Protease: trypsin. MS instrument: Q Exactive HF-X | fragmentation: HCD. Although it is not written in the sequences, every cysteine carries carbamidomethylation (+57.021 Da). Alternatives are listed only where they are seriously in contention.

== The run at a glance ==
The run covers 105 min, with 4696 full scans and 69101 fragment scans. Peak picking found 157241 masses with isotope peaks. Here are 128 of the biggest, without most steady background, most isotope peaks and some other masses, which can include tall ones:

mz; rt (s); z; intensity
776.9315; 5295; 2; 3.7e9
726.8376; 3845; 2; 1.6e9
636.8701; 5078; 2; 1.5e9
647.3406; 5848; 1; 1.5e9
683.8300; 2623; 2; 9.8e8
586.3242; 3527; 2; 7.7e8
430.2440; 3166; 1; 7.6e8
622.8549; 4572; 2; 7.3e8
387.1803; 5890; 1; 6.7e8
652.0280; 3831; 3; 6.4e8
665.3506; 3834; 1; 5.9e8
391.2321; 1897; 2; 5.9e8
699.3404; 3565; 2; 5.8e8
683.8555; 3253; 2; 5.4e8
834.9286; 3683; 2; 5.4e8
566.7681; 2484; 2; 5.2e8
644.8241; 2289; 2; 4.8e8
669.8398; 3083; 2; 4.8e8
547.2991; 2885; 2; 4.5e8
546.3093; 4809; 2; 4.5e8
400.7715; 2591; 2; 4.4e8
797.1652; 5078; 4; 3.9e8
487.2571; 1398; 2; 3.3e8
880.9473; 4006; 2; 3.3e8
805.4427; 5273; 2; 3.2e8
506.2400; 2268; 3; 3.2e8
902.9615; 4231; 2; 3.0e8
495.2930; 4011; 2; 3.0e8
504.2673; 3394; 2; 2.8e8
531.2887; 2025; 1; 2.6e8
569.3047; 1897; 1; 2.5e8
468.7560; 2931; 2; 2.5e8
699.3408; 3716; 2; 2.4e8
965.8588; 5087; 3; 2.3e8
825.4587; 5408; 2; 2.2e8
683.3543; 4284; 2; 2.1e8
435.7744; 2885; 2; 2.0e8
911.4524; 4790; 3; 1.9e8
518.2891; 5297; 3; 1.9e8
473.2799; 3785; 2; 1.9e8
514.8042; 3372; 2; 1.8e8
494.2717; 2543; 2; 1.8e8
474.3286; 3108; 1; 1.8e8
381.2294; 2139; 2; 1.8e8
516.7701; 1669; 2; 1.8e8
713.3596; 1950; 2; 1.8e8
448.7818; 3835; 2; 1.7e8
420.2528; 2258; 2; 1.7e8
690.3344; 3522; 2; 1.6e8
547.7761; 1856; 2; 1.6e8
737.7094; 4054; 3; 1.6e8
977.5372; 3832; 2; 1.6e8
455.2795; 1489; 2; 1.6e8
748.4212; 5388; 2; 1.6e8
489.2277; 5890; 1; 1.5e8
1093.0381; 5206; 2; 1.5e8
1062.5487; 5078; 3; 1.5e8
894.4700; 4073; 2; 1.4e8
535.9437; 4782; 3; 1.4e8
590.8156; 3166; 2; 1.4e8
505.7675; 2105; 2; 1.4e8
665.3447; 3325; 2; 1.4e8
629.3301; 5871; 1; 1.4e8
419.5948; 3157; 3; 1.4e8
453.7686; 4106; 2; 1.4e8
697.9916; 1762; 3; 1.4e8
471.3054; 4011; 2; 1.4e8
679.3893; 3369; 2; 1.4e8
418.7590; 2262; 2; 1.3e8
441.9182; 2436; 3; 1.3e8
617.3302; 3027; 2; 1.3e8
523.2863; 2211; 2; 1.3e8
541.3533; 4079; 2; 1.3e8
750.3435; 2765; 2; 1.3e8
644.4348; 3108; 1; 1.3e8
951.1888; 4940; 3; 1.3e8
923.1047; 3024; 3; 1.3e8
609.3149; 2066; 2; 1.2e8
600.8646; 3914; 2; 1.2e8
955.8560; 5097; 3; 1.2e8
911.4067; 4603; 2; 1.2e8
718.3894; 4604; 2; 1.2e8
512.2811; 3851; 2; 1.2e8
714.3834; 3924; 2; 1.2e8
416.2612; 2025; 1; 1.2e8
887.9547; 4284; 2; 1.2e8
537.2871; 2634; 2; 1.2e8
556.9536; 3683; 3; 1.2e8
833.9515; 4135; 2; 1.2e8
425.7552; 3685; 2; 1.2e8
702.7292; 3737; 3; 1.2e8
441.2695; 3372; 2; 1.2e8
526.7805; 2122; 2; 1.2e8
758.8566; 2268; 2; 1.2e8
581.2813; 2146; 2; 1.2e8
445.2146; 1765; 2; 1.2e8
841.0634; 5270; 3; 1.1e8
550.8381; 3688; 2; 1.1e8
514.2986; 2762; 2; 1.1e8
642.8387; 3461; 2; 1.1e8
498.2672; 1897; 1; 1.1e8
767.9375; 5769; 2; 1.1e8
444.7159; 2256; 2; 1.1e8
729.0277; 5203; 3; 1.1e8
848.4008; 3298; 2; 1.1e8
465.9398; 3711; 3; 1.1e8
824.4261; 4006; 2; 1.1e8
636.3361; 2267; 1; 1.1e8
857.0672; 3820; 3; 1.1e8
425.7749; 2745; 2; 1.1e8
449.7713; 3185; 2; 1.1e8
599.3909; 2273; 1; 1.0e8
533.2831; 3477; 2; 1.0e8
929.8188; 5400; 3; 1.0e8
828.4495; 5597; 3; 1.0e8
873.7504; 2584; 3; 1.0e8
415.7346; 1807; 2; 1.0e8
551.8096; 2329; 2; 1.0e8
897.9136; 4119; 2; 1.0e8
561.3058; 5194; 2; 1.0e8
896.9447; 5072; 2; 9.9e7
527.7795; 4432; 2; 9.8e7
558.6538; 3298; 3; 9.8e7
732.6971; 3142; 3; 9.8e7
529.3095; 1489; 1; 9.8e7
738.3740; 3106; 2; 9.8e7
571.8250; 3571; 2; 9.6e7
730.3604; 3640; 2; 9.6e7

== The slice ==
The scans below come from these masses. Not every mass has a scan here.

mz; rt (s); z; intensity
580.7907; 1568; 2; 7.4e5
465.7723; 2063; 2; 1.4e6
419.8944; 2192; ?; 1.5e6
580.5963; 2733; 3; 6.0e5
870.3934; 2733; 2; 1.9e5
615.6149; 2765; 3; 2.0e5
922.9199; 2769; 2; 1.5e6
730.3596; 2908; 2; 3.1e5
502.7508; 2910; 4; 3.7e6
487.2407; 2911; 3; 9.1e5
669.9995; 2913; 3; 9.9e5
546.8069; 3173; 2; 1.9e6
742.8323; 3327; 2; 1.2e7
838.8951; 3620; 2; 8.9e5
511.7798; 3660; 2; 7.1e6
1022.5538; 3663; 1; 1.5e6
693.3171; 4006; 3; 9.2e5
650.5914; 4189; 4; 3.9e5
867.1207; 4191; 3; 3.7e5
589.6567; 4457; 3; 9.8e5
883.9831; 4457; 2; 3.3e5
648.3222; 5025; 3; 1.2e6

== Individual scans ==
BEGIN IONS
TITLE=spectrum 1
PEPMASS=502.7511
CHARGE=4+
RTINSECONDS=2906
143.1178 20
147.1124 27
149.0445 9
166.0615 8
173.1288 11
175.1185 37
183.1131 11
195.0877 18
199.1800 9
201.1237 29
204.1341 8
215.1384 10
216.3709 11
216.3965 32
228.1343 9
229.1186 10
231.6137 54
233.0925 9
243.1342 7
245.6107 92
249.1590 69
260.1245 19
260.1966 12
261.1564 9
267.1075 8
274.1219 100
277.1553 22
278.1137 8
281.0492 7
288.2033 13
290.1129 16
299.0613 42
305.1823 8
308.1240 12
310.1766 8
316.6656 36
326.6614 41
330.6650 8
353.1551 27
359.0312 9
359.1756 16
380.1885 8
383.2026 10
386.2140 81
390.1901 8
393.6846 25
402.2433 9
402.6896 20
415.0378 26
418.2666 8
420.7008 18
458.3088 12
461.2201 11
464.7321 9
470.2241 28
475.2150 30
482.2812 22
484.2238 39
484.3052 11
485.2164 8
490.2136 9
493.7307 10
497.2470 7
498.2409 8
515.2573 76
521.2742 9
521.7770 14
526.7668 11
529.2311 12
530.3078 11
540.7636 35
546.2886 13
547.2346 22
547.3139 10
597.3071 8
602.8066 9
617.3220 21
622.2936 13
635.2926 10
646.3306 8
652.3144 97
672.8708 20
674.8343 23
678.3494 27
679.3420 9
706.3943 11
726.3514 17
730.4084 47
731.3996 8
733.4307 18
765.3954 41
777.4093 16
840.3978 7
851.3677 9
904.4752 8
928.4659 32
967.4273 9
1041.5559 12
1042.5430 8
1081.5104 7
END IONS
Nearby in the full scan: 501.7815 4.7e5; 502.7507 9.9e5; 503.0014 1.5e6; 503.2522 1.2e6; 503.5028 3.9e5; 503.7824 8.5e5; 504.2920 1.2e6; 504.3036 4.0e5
Rank 1: HGTGHGIGSYLYIHEGPGR [0.99]
Interpreted peaks: y1 (175.1185) | b2 (195.0877) | internal-GIG (228.1343) | b5^2 (245.6107) | internal-YL-CO (249.1590) | internal-HE (267.1075) | b6^2 (274.1219) | internal-YL (277.1553) | internal-GSY-H2O (290.1129) | internal-GSY (308.1240) | y6^2 (326.6614) | b7^2 (330.6650) | b4 (353.1551) | b8^2 (359.1756) | y7^2 (383.2026) | y4 (386.2140) | b9-H2O^2 (393.6846) | b9^2 (402.6896) | y8^2 (464.7321) | b10-H2O^2 (475.2150) | b10^2 (484.2238) | b5 (490.2136) | y5-H2O (497.2470) | p-H2O^4 (498.2409) | y5 (515.2573) | y9^2 (521.2742) | b6-H2O (529.2311) | b11^2 (540.7636) | b6 (547.2346) | y10^2 (602.8066) | b12^2 (622.2936) | y6-NH3 (635.2926) | y11^2 (646.3306) | y6 (652.3144) | y12^2 (674.8343) | y7 (765.3954) | b16^2 (840.3978) | y8 (928.4659) | b10 (967.4273) | y9 (1041.5559)

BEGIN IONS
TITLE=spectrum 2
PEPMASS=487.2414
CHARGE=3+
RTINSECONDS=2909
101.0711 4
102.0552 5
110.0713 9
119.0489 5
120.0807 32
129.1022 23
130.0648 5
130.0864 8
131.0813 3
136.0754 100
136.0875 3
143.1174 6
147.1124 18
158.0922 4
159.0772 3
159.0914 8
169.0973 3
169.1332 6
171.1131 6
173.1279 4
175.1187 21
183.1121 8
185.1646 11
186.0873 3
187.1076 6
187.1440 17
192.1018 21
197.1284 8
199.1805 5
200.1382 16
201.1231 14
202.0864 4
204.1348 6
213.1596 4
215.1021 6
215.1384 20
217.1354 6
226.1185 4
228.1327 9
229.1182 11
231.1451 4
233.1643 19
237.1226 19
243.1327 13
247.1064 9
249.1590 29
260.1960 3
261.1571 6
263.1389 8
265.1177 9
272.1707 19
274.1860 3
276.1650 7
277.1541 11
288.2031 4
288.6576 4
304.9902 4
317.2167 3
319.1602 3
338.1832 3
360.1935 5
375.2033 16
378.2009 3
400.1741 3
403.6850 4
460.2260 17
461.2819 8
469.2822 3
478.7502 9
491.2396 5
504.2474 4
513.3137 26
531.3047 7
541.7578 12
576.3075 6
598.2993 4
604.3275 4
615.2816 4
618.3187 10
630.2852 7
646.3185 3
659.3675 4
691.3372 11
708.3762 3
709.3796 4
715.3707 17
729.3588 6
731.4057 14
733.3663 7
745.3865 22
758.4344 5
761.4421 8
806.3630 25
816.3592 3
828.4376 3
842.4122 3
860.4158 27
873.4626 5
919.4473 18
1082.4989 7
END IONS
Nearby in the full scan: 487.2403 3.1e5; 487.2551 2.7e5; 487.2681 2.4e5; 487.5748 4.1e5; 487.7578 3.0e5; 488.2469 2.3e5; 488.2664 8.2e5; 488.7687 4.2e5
Rank 1: YTLYLDDDGKTR [0.99]
Interpreted peaks: imm Y (136.0754) | y1-NH3 (158.0922) | y1 (175.1187) | y4^2 (231.1451) | a2 (237.1226) | b2-H2O (247.1064) | b2 (265.1177) | y2 (276.1650) | y5^2 (288.6576) | b3-H2O (360.1935) | b3 (378.2009) | y7^2 (403.6850) | y8^2 (460.2260) | y4 (461.2819) | y9^2 (541.7578) | y5 (576.3075) | y10^2 (598.2993) | y6 (691.3372) | y7 (806.3630) | y8 (919.4473) | y9 (1082.4989)

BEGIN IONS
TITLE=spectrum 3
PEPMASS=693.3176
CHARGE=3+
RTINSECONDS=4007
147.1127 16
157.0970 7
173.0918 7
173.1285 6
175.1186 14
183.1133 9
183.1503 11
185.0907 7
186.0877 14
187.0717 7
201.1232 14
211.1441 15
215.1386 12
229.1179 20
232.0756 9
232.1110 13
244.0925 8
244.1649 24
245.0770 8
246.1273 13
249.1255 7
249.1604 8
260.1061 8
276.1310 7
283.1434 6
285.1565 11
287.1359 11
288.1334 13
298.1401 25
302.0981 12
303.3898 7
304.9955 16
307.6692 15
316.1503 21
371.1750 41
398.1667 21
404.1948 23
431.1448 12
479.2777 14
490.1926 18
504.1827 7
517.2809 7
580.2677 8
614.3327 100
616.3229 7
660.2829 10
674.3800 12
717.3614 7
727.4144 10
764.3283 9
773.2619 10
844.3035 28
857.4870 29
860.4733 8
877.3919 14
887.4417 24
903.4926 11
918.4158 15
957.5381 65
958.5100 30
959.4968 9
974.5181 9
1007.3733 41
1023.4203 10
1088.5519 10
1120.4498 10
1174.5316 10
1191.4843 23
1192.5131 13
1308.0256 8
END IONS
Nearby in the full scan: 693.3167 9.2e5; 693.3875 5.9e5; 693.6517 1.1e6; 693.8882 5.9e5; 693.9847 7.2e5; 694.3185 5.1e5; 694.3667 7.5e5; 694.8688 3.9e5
Rank 1: CVCTHDAYLACIPLCPK [0.99]
Interpreted peaks: y1 (147.1127) | a2 (232.1110) | y2 (244.1649) | b2 (260.1061) | y5^2 (307.6692) | internal-CIP (371.1750) | y3 (404.1948) | b8^2 (504.1827) | y4 (517.2809) | y5 (614.3327) | y6 (727.4144) | b6 (773.2619) | b7 (844.3035) | y7 (887.4417) | b8 (1007.3733) | b9 (1120.4498) | b10 (1191.4843)

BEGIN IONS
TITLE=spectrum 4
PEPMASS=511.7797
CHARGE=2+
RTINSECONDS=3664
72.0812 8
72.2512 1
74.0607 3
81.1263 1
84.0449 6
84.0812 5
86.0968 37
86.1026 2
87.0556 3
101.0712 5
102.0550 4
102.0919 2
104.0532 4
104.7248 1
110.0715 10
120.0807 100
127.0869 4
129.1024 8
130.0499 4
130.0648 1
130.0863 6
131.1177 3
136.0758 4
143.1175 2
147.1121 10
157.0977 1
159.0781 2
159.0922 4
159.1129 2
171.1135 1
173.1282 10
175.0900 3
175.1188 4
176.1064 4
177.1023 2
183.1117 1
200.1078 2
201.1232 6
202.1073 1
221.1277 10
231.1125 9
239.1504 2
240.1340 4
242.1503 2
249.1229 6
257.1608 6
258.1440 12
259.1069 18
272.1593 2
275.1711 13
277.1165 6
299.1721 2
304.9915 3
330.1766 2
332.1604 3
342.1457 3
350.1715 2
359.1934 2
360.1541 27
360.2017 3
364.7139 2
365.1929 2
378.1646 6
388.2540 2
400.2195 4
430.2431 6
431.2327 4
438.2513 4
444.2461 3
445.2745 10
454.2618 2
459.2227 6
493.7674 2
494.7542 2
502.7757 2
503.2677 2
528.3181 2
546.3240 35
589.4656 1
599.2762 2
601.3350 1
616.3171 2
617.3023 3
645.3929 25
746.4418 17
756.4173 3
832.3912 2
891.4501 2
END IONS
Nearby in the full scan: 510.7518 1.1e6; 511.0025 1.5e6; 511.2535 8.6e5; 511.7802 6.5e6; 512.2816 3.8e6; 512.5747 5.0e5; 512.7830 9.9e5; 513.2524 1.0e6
Rank 1: (+42.01)-SFTVTGIQK [0.99]
Interpreted peaks: imm V (72.0812) | imm T (74.0607) | imm Q-NH3 (84.0449) | imm K-NH3 (84.0812) | imm L/I (86.0968) | imm Q (101.0712) | a1 (102.0550) | imm F (120.0807) | y1-H2O (129.1024) | b1 (130.0499) | y1-NH3 (130.0863) | internal-GI-CO (143.1175) | y1 (147.1121) | internal-GI (171.1135) | internal-TV-CO (173.1282) | internal-TV-H2O (183.1117) | internal-TV (201.1232) | internal-IQ (242.1503) | a2 (249.1229) | y2-H2O (257.1608) | y2-NH3 (258.1440) | b2-H2O (259.1069) | internal-TGI (272.1593) | y2 (275.1711) | b2 (277.1165) | internal-GIQ (299.1721) | a3 (350.1715) | internal-TVTG (359.1934) | b3-H2O (360.1541) | y7-H2O^2 (364.7139) | b3 (378.1646) | y3 (388.2540) | internal-TGIQ (400.2195) | y8-H2O^2 (438.2513) | y4 (445.2745) | b4-H2O (459.2227) | p-H2O^2 (502.7757) | p-NH3^2 (503.2677) | y5-H2O (528.3181) | y5 (546.3240) | y6 (645.3929) | y7 (746.4418)

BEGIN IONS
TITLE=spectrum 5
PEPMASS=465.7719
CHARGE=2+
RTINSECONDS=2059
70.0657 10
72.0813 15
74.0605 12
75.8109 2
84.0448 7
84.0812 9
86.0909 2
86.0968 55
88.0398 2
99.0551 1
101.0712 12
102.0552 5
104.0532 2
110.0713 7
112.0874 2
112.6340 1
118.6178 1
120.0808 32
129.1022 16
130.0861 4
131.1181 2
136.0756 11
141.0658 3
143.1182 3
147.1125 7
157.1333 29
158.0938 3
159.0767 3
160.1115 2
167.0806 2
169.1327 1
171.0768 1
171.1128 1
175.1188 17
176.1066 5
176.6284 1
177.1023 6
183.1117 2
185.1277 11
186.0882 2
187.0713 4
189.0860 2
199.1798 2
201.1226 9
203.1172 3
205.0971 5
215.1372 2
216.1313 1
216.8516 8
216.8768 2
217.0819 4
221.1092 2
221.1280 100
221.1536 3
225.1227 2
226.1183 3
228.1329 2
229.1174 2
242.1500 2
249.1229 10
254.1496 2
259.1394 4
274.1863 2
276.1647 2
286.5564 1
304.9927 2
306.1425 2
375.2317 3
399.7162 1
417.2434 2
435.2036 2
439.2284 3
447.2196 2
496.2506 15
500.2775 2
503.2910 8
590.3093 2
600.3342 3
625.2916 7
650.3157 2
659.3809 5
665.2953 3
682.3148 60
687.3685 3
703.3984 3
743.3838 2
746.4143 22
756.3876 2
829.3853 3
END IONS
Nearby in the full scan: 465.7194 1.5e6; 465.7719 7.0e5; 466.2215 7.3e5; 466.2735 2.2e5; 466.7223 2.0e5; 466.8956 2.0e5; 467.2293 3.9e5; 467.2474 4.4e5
Rank 1: ALSGVQTVR [0.98]
Interpreted peaks: imm V (72.0813) | imm T (74.0605) | imm Q-NH3 (84.0448) | imm L/I (86.0968) | imm Q (101.0712) | imm R-NH3 (112.0874) | a2 (157.1333) | y1-NH3 (158.0938) | y1 (175.1188) | b2 (185.1277) | b3-H2O (254.1496) | y2 (274.1863) | y3 (375.2317) | y4 (503.2910) | y6 (659.3809) | y7 (746.4143)

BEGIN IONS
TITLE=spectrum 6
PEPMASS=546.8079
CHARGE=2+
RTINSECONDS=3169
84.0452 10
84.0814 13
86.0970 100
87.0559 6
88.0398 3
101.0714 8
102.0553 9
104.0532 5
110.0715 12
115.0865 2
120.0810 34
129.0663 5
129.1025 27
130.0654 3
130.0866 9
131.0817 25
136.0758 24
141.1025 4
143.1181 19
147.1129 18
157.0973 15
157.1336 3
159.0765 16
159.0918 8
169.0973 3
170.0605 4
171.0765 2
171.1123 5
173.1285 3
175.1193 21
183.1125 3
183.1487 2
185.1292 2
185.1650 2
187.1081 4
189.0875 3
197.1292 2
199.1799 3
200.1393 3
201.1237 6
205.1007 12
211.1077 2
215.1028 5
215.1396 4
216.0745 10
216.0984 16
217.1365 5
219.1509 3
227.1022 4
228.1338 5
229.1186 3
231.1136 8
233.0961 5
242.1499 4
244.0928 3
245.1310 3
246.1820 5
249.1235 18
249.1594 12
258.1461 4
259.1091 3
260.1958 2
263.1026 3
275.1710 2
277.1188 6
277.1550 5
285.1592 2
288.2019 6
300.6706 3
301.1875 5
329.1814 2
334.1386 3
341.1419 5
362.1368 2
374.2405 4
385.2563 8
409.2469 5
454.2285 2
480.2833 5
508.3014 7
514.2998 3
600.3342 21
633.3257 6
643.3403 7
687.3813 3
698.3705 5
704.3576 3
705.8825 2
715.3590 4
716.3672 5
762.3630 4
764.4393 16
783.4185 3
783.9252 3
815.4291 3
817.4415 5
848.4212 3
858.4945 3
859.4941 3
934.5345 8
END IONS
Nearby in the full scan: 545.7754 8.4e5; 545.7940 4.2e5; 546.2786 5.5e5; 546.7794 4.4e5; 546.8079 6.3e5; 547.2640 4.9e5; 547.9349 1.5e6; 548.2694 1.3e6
Rank 1: SAGIGNIAYVK [0.99]
Interpreted peaks: imm K-NH3 (84.0814) | imm L/I (86.0970) | imm N (87.0559) | y1-H2O (129.1025) | y1-NH3 (130.0866) | a2 (131.0817) | imm Y (136.0758) | y1 (147.1129) | b2 (159.0765) | b3 (216.0984) | internal-GIG (228.1338) | internal-AGI (242.1499) | y2 (246.1820) | a4 (301.1875) | b4 (329.1814) | y3 (409.2469) | y4 (480.2833) | y7 (764.4393) | y9 (934.5345)

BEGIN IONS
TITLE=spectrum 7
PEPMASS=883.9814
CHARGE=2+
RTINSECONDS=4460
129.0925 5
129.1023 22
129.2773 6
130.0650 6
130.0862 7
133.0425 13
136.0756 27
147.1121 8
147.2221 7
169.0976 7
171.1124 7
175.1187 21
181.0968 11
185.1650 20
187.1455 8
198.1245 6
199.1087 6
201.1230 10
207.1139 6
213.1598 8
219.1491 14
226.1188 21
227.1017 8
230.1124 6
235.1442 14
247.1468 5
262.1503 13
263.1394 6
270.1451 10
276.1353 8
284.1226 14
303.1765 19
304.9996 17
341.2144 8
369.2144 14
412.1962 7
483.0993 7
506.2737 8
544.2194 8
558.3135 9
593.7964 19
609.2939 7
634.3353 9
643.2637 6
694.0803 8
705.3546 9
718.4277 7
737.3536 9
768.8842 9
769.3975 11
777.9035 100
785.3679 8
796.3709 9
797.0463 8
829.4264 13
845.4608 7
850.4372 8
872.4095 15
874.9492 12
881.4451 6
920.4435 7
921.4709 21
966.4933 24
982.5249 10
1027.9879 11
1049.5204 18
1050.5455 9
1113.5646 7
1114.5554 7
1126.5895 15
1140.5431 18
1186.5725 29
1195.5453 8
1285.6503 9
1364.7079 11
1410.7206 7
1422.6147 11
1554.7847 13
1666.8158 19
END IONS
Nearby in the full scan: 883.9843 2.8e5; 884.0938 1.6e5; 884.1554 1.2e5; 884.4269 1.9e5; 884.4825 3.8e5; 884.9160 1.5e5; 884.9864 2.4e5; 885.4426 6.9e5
Rank 1: LVPTAVHQALQAFESR [0.99]
Interpreted peaks: y1 (175.1187) | a2 (185.1650) | b2 (213.1598) | y2 (262.1503) | internal-PTA (270.1451) | y10^2 (593.7964) | y5 (609.2939) | y11-H2O^2 (634.3353) | b7 (718.4277) | y6 (737.3536) | y14-H2O^2 (768.8842) | y14-NH3^2 (769.3975) | y14^2 (777.9035) | y7 (850.4372) | y8 (921.4709) | y9 (1049.5204) | y10 (1186.5725) | y11 (1285.6503) | y14 (1554.7847)

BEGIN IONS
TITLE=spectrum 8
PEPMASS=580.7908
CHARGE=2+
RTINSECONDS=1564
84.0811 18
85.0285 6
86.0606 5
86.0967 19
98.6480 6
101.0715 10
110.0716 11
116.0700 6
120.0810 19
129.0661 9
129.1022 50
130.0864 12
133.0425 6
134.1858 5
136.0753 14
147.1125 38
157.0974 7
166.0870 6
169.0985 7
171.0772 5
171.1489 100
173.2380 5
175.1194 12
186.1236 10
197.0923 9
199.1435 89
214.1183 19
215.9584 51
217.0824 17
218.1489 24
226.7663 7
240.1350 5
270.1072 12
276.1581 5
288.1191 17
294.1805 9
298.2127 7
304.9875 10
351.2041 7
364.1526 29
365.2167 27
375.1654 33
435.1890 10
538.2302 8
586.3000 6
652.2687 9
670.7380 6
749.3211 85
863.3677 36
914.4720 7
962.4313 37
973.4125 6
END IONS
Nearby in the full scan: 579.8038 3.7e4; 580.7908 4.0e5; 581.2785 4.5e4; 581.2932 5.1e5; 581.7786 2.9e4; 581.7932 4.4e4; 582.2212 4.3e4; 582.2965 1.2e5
Rank 1: VVVNPNSSCGK [0.99]
Interpreted peaks: imm K-NH3 (84.0811) | y1-H2O (129.1022) | y1-NH3 (130.0864) | imm C(cam) (133.0425) | y1 (147.1125) | a2 (171.1489) | y2-H2O (186.1236) | b2 (199.1435) | internal-VN (214.1183) | b3 (298.2127) | y7^2 (375.1654) | y5 (538.2302) | y6 (652.2687) | y7 (749.3211) | y8 (863.3677) | y9 (962.4313)

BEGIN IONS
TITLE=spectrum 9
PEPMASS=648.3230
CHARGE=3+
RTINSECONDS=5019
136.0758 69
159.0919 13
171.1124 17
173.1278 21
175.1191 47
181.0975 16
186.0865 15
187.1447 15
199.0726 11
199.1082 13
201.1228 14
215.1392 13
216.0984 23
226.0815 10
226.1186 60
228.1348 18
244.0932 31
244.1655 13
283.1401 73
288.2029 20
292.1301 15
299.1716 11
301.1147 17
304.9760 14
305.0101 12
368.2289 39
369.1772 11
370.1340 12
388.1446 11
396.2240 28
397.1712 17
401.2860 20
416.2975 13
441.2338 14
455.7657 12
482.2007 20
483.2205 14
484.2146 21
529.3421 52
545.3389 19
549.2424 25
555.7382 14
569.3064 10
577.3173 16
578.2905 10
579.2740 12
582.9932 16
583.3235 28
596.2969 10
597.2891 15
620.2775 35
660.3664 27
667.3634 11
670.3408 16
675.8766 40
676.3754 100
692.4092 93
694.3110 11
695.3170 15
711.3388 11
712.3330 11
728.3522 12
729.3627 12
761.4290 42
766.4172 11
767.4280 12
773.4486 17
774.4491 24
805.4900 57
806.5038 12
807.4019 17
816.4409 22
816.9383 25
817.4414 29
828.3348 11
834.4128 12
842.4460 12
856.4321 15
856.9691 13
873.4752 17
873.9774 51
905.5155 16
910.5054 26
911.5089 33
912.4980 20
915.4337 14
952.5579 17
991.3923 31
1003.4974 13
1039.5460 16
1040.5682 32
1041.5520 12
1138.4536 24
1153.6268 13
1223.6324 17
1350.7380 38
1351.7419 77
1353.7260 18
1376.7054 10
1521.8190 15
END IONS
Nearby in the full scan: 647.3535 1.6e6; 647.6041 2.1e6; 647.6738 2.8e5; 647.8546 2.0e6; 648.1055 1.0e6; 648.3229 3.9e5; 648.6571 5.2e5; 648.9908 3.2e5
Rank 1: LSNDHTCYFLYQILR [0.99]
Interpreted peaks: imm Y (136.0758) | a2 (173.1278) | y1 (175.1191) | b2 (201.1228) | y2 (288.2029) | y3 (401.2860) | y4 (529.3421) | b5-H2O (549.2424) | y5 (692.4092) | y6 (805.4900) | b7 (828.3348) | y14^2 (915.4337) | y7 (952.5579) | b8 (991.3923) | b9 (1138.4536) | y10 (1376.7054)

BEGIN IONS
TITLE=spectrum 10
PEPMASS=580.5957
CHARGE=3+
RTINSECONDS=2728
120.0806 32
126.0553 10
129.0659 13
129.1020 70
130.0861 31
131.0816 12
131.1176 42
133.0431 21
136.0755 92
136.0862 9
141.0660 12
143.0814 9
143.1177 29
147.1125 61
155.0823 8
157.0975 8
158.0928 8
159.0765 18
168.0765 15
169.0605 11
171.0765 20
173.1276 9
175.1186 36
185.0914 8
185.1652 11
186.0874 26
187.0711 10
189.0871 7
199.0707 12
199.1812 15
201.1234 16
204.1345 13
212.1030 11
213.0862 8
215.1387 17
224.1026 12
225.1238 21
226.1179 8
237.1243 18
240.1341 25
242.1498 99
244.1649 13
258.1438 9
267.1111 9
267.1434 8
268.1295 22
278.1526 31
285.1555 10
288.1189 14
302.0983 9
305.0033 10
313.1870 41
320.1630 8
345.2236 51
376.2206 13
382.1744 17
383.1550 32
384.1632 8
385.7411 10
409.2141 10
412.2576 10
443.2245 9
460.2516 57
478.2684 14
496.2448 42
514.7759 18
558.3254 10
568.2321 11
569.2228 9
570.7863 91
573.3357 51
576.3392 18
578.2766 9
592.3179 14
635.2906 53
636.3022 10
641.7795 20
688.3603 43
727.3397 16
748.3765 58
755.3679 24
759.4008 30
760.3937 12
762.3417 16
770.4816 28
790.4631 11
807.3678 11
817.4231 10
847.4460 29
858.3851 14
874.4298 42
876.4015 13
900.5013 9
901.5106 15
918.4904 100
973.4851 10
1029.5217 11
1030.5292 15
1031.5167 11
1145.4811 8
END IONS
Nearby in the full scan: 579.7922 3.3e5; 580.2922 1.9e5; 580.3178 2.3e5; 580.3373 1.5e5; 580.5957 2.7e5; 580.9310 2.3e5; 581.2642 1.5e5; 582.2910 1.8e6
Rank 1: ESAGIHETCYNSIMK [0.99]
Interpreted peaks: y1-H2O (129.1020) | y1-NH3 (130.0861) | imm C(cam) (133.0431) | imm Y (136.0755) | y1 (147.1125) | a2 (189.0871) | b2-H2O (199.0707) | y2 (278.1526) | b3 (288.1189) | y4-H2O (460.2516) | y4 (478.2684) | y5 (592.3179) | y10^2 (641.7795) | y6 (755.3679) | y13^2 (762.3417) | b8-H2O (807.3678) | y9 (1145.4811)

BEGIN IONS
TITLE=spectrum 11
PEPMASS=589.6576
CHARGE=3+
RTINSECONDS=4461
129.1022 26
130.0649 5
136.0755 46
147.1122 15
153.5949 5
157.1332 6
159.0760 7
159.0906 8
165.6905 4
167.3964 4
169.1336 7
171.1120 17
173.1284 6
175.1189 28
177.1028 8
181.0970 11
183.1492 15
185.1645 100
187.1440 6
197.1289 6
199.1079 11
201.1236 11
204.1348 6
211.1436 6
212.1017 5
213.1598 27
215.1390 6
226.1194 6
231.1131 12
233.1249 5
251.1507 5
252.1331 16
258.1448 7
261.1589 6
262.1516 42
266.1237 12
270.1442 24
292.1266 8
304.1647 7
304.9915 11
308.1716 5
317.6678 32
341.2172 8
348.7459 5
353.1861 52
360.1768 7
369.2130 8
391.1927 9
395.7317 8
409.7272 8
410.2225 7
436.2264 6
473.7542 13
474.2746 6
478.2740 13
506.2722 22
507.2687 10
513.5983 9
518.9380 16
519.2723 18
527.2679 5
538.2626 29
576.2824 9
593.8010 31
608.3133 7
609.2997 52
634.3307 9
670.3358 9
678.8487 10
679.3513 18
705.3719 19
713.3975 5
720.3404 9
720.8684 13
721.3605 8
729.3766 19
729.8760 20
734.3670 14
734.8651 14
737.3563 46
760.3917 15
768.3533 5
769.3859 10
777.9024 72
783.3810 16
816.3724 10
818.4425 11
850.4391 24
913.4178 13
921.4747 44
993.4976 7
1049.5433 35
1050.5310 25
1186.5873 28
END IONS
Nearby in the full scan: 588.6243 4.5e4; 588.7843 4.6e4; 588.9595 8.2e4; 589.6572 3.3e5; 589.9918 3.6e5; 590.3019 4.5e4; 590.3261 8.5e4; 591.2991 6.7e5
Same neutral mass as scan 7, in a different charge state and at about the same time. Shared peaks include that scan's y5, y6, y7, y8, y9, y10, y10^2 and y14^2.
Rank 1: LVPTAVHQALQAFESR [0.99]
Interpreted peaks: internal-VP-CO (169.1336) | internal-AV (171.1120) | y1 (175.1189) | internal-PT-H2O (181.0970) | a2 (185.1645) | internal-VP (197.1289) | internal-PT (199.1079) | b2 (213.1598) | internal-PTA-H2O (252.1331) | y2 (262.1516) | internal-HQ (266.1237) | internal-PTA (270.1442) | internal-AVH (308.1716) | y6-H2O^2 (360.1768) | internal-VPTA (369.2130) | y3 (391.1927) | internal-AVHQ (436.2264) | internal-PTAVH (506.2722) | y14^3 (518.9380) | y14^3+i (519.2723) | y4 (538.2626) | y10^2 (593.8010) | y5 (609.2997) | y11-H2O^2 (634.3307) | y12-NH3^2 (670.3358) | y12^2 (678.8487) | y13-NH3^2 (720.8684) | y13^2 (729.3766) | y13^2+i (729.8760) | y6 (737.3563) | y14-NH3^2 (769.3859) | y14^2 (777.9024) | y15-H2O^2 (818.4425) | y7 (850.4391) | y8 (921.4747) | y9 (1049.5433) | y10 (1186.5873)

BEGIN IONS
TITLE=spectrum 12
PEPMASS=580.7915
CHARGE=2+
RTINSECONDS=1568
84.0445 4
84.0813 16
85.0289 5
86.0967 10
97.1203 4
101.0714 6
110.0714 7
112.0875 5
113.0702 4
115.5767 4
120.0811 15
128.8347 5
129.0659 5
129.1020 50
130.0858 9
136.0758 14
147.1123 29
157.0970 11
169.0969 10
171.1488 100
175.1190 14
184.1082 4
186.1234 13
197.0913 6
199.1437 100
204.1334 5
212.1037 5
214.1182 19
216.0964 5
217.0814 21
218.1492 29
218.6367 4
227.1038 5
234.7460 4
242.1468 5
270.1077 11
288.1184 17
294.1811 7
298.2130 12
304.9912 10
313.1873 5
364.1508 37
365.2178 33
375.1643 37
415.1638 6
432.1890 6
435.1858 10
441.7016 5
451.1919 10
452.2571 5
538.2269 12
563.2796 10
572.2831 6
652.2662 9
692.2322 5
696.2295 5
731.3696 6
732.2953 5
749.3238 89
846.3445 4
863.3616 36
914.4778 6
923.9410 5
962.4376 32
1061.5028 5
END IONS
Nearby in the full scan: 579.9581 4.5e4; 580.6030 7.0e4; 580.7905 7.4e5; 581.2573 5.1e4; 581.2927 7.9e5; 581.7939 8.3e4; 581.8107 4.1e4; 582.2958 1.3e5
The same precursor as scan 8 and at about the same time. Shared peaks include scan 8's b3, y1, y5, y6, y7, y7^2, y8 and y9.
Rank 1: VVVNPNSSCGK [0.99]
Interpreted peaks: imm K-NH3 (84.0813) | y1-H2O (129.1020) | y1-NH3 (130.0858) | y1 (147.1123) | a2 (171.1488) | internal-NP-CO (184.1082) | y2-H2O (186.1234) | b2 (199.1437) | y2 (204.1334) | internal-NP (212.1037) | internal-VN (214.1182) | b3 (298.2130) | internal-VVN (313.1873) | y7^2 (375.1643) | y8^2 (432.1890) | y4 (451.1919) | y5 (538.2269) | p-NH3^2 (572.2831) | y6 (652.2662) | y7-NH3 (732.2953) | y7 (749.3238) | y8-NH3 (846.3445) | y8 (863.3616) | y9 (962.4376) | y10 (1061.5028)

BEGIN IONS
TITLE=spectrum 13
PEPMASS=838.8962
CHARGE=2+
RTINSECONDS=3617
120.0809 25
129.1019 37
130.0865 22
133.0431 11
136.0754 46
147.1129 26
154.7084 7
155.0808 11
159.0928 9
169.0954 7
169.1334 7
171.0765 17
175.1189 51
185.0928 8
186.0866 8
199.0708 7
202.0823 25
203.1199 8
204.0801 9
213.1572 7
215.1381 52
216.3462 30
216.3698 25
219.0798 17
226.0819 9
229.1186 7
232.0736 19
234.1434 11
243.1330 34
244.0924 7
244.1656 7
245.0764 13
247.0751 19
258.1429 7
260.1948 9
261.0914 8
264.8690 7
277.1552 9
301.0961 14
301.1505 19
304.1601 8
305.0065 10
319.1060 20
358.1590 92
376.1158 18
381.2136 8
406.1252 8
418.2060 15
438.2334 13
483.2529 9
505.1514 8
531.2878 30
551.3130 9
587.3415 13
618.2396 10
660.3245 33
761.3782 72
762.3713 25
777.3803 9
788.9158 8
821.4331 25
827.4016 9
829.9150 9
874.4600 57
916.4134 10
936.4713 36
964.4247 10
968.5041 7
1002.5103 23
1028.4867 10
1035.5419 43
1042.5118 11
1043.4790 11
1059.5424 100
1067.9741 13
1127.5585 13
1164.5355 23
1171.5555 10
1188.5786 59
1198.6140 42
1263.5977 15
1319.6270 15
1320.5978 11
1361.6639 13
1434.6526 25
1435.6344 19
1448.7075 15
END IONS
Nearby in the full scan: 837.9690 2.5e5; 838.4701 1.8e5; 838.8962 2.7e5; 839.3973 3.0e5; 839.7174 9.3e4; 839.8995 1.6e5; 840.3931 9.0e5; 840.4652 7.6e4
Rank 1: LEDMEGQLTELNER [0.99]
Interpreted peaks: y1 (175.1189) | internal-GQ (186.0866) | a2 (215.1381) | internal-DM-CO (219.0798) | internal-NE-H2O (226.0819) | b2 (243.1330) | internal-NE (244.0924) | internal-ED (245.0764) | internal-DM (247.0751) | internal-ME (261.0914) | y2 (304.1601) | b3 (358.1590) | internal-EDM (376.1158) | y3 (418.2060) | y4 (531.2878) | b5 (618.2396) | y5 (660.3245) | y6 (761.3782) | y7 (874.4600) | b8 (916.4134) | y8 (1002.5103) | y9-NH3 (1042.5118) | y9 (1059.5424) | y10-NH3 (1171.5555) | y10 (1188.5786) | y11 (1319.6270) | y12 (1434.6526)

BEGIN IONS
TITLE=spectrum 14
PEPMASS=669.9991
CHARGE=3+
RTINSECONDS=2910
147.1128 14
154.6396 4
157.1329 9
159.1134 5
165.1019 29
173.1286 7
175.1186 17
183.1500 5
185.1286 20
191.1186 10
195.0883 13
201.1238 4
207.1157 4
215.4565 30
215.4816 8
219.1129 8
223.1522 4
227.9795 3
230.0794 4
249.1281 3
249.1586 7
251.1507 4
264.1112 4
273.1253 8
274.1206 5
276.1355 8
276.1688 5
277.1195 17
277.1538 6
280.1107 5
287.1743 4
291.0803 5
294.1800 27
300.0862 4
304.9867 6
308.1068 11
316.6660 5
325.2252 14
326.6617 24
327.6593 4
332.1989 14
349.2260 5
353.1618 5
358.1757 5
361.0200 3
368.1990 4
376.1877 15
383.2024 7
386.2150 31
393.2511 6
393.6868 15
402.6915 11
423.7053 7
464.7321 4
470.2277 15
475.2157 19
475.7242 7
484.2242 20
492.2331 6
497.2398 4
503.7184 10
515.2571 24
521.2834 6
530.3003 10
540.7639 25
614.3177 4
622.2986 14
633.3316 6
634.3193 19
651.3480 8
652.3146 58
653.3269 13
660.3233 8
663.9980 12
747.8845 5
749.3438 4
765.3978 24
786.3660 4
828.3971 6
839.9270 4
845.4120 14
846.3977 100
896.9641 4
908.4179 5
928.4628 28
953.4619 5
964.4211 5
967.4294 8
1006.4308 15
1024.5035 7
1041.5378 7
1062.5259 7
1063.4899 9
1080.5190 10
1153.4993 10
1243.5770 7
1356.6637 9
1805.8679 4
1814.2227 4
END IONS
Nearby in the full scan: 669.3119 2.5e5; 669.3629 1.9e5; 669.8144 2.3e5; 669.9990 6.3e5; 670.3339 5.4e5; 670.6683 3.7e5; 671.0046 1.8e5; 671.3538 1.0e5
The same neutral mass as scan 1, at another charge and at about the same time. Recurring here: scan 1's y6, y6^2, y7, y7^2, y8, y8^2, y9 and y9^2.
Rank 1: HGTGHGIGSYLYIHEGPGR [0.99]
Interpreted peaks: y3^2 (165.1019) | y1 (175.1186) | b2 (195.0883) | y5-H2O^2 (249.1281) | internal-YL-CO (249.1586) | internal-IH (251.1507) | b6^2 (274.1206) | internal-YL (277.1538) | y6^2 (326.6617) | b4 (353.1618) | y7^2 (383.2024) | y4 (386.2150) | b9-H2O^2 (393.6868) | b9^2 (402.6915) | y8^2 (464.7321) | b10-H2O^2 (475.2157) | b10^2 (484.2242) | y5-H2O (497.2398) | y5 (515.2571) | y9^2 (521.2834) | b11^2 (540.7639) | b12^2 (622.2986) | y6 (652.3146) | b7 (660.3233) | p-H2O^3 (663.9980) | y7 (765.3978) | b9-H2O (786.3660) | b18-H2O^2 (908.4179) | y8 (928.4628) | b10 (967.4294) | y9-NH3 (1024.5035) | y9 (1041.5378) | b11-H2O (1062.5259) | b11 (1080.5190) | b12 (1243.5770) | b13 (1356.6637)

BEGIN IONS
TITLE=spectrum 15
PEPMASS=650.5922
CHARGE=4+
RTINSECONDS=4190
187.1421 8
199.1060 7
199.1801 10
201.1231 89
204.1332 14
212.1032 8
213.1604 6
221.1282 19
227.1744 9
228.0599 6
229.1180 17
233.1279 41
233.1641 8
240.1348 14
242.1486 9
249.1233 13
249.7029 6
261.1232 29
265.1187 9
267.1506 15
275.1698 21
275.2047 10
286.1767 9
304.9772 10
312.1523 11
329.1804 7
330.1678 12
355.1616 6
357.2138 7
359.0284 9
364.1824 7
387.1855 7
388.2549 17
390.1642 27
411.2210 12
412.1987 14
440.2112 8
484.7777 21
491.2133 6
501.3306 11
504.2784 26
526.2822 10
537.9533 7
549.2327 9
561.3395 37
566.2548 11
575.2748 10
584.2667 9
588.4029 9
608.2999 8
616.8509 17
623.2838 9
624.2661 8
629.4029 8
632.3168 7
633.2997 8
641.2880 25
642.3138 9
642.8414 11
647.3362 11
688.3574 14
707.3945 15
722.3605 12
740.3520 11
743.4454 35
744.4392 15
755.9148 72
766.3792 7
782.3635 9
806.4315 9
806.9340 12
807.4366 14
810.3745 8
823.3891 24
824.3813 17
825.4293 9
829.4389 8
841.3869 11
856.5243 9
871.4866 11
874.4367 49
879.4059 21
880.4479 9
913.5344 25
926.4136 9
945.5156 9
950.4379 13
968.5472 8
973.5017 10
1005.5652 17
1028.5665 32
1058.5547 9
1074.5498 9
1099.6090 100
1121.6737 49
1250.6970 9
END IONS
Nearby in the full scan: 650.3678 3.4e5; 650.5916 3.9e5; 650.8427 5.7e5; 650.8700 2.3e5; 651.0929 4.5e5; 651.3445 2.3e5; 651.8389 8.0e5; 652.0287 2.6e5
Rank 1: NPDGTVGVTFTPYEPGEHLISIKK [0.90]
Interpreted peaks: b2 (212.1032) | y2 (275.2047) | internal-TVGV (357.2138) | internal-PYE (390.1642) | internal-TPYE (491.2133) | y13^3 (504.2784) | y14^3 (537.9533) | y10^2 (561.3395) | b6-H2O (566.2548) | b6 (584.2667) | y5 (588.4029) | y11-H2O^2 (616.8509) | b7-H2O (623.2838) | b7-NH3 (624.2661) | b7 (641.2880) | y12^2 (707.3945) | b8-H2O (722.3605) | b8 (740.3520) | y13^2 (755.9148) | y14^2 (806.4315) | y14^2+i (806.9340) | y14^2+2i (807.4366) | b9-H2O (823.3891) | b9-NH3 (824.3813) | y20-H2O^2 (1099.6090) | y10 (1121.6737) | y11 (1250.6970)

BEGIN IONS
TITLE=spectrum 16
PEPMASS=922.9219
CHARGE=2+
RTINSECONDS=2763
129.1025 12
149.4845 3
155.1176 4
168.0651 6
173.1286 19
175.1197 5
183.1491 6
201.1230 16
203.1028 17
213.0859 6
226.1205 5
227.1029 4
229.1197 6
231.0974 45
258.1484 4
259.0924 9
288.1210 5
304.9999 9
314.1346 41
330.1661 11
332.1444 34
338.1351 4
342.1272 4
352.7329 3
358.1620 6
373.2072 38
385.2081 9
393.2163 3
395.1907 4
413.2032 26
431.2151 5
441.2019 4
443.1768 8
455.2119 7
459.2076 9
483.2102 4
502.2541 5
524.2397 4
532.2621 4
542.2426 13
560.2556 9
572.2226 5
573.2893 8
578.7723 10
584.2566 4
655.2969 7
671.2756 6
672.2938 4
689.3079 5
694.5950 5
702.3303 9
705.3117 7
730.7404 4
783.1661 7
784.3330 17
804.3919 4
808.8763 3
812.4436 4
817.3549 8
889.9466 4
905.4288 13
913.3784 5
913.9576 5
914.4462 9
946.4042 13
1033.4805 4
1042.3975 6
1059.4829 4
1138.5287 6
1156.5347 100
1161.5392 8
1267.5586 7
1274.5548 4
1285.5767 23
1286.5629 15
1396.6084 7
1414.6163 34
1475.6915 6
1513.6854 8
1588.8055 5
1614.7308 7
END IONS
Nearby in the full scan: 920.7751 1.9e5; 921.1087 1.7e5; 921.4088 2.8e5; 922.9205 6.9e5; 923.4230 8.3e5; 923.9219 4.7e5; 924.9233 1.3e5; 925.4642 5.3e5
Rank 1: TETVEEPIEDEAEPEK [0.99]
Interpreted peaks: y1-H2O (129.1025) | internal-TV-CO (173.1286) | internal-TV (201.1230) | a2 (203.1028) | b2-H2O (213.0859) | internal-EP (227.1029) | internal-VE (229.1197) | b2 (231.0974) | y2-H2O (258.1484) | internal-EE (259.0924) | b3-H2O (314.1346) | internal-ETV (330.1661) | b3 (332.1444) | internal-VEE (358.1620) | y3 (373.2072) | b4-H2O (413.2032) | b4 (431.2151) | internal-VEEP (455.2119) | internal-ETVE (459.2076) | y4 (502.2541) | a5 (532.2621) | b5-H2O (542.2426) | b5 (560.2556) | y5 (573.2893) | y10^2 (578.7723) | internal-PIEDE (584.2566) | internal-PIEDEA (655.2969) | y6 (702.3303) | y7 (817.3549) | y8 (946.4042) | y9 (1059.4829) | y10-H2O (1138.5287) | y10 (1156.5347) | y11-H2O (1267.5586) | y11 (1285.5767) | y12-H2O (1396.6084) | y12 (1414.6163) | y13 (1513.6854) | y14 (1614.7308)

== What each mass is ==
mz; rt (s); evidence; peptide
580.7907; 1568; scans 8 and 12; VVVNPNSSCGK
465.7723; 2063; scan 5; ALSGVQTVR
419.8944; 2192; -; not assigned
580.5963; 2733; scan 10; ESAGIHETCYNSIMK
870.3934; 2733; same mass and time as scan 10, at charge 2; ESAGIHETCYNSIMK
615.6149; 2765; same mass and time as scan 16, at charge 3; TETVEEPIEDEAEPEK
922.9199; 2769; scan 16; TETVEEPIEDEAEPEK
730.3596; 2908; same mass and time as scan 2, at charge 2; YTLYLDDDGKTR
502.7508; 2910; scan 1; HGTGHGIGSYLYIHEGPGR
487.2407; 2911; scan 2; YTLYLDDDGKTR
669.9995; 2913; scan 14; HGTGHGIGSYLYIHEGPGR
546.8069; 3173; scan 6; SAGIGNIAYVK
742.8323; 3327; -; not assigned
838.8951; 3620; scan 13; LEDMEGQLTELNER
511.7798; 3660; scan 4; (+42.01)-SFTVTGIQK
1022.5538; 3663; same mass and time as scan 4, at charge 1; (+42.01)-SFTVTGIQK
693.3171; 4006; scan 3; CVCTHDAYLACIPLCPK
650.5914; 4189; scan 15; NPDGTVGVTFTPYEPGEHLISIKK
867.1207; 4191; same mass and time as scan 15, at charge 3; NPDGTVGVTFTPYEPGEHLISIKK
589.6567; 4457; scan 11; LVPTAVHQALQAFESR
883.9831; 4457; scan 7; LVPTAVHQALQAFESR
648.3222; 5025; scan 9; LSNDHTCYFLYQILR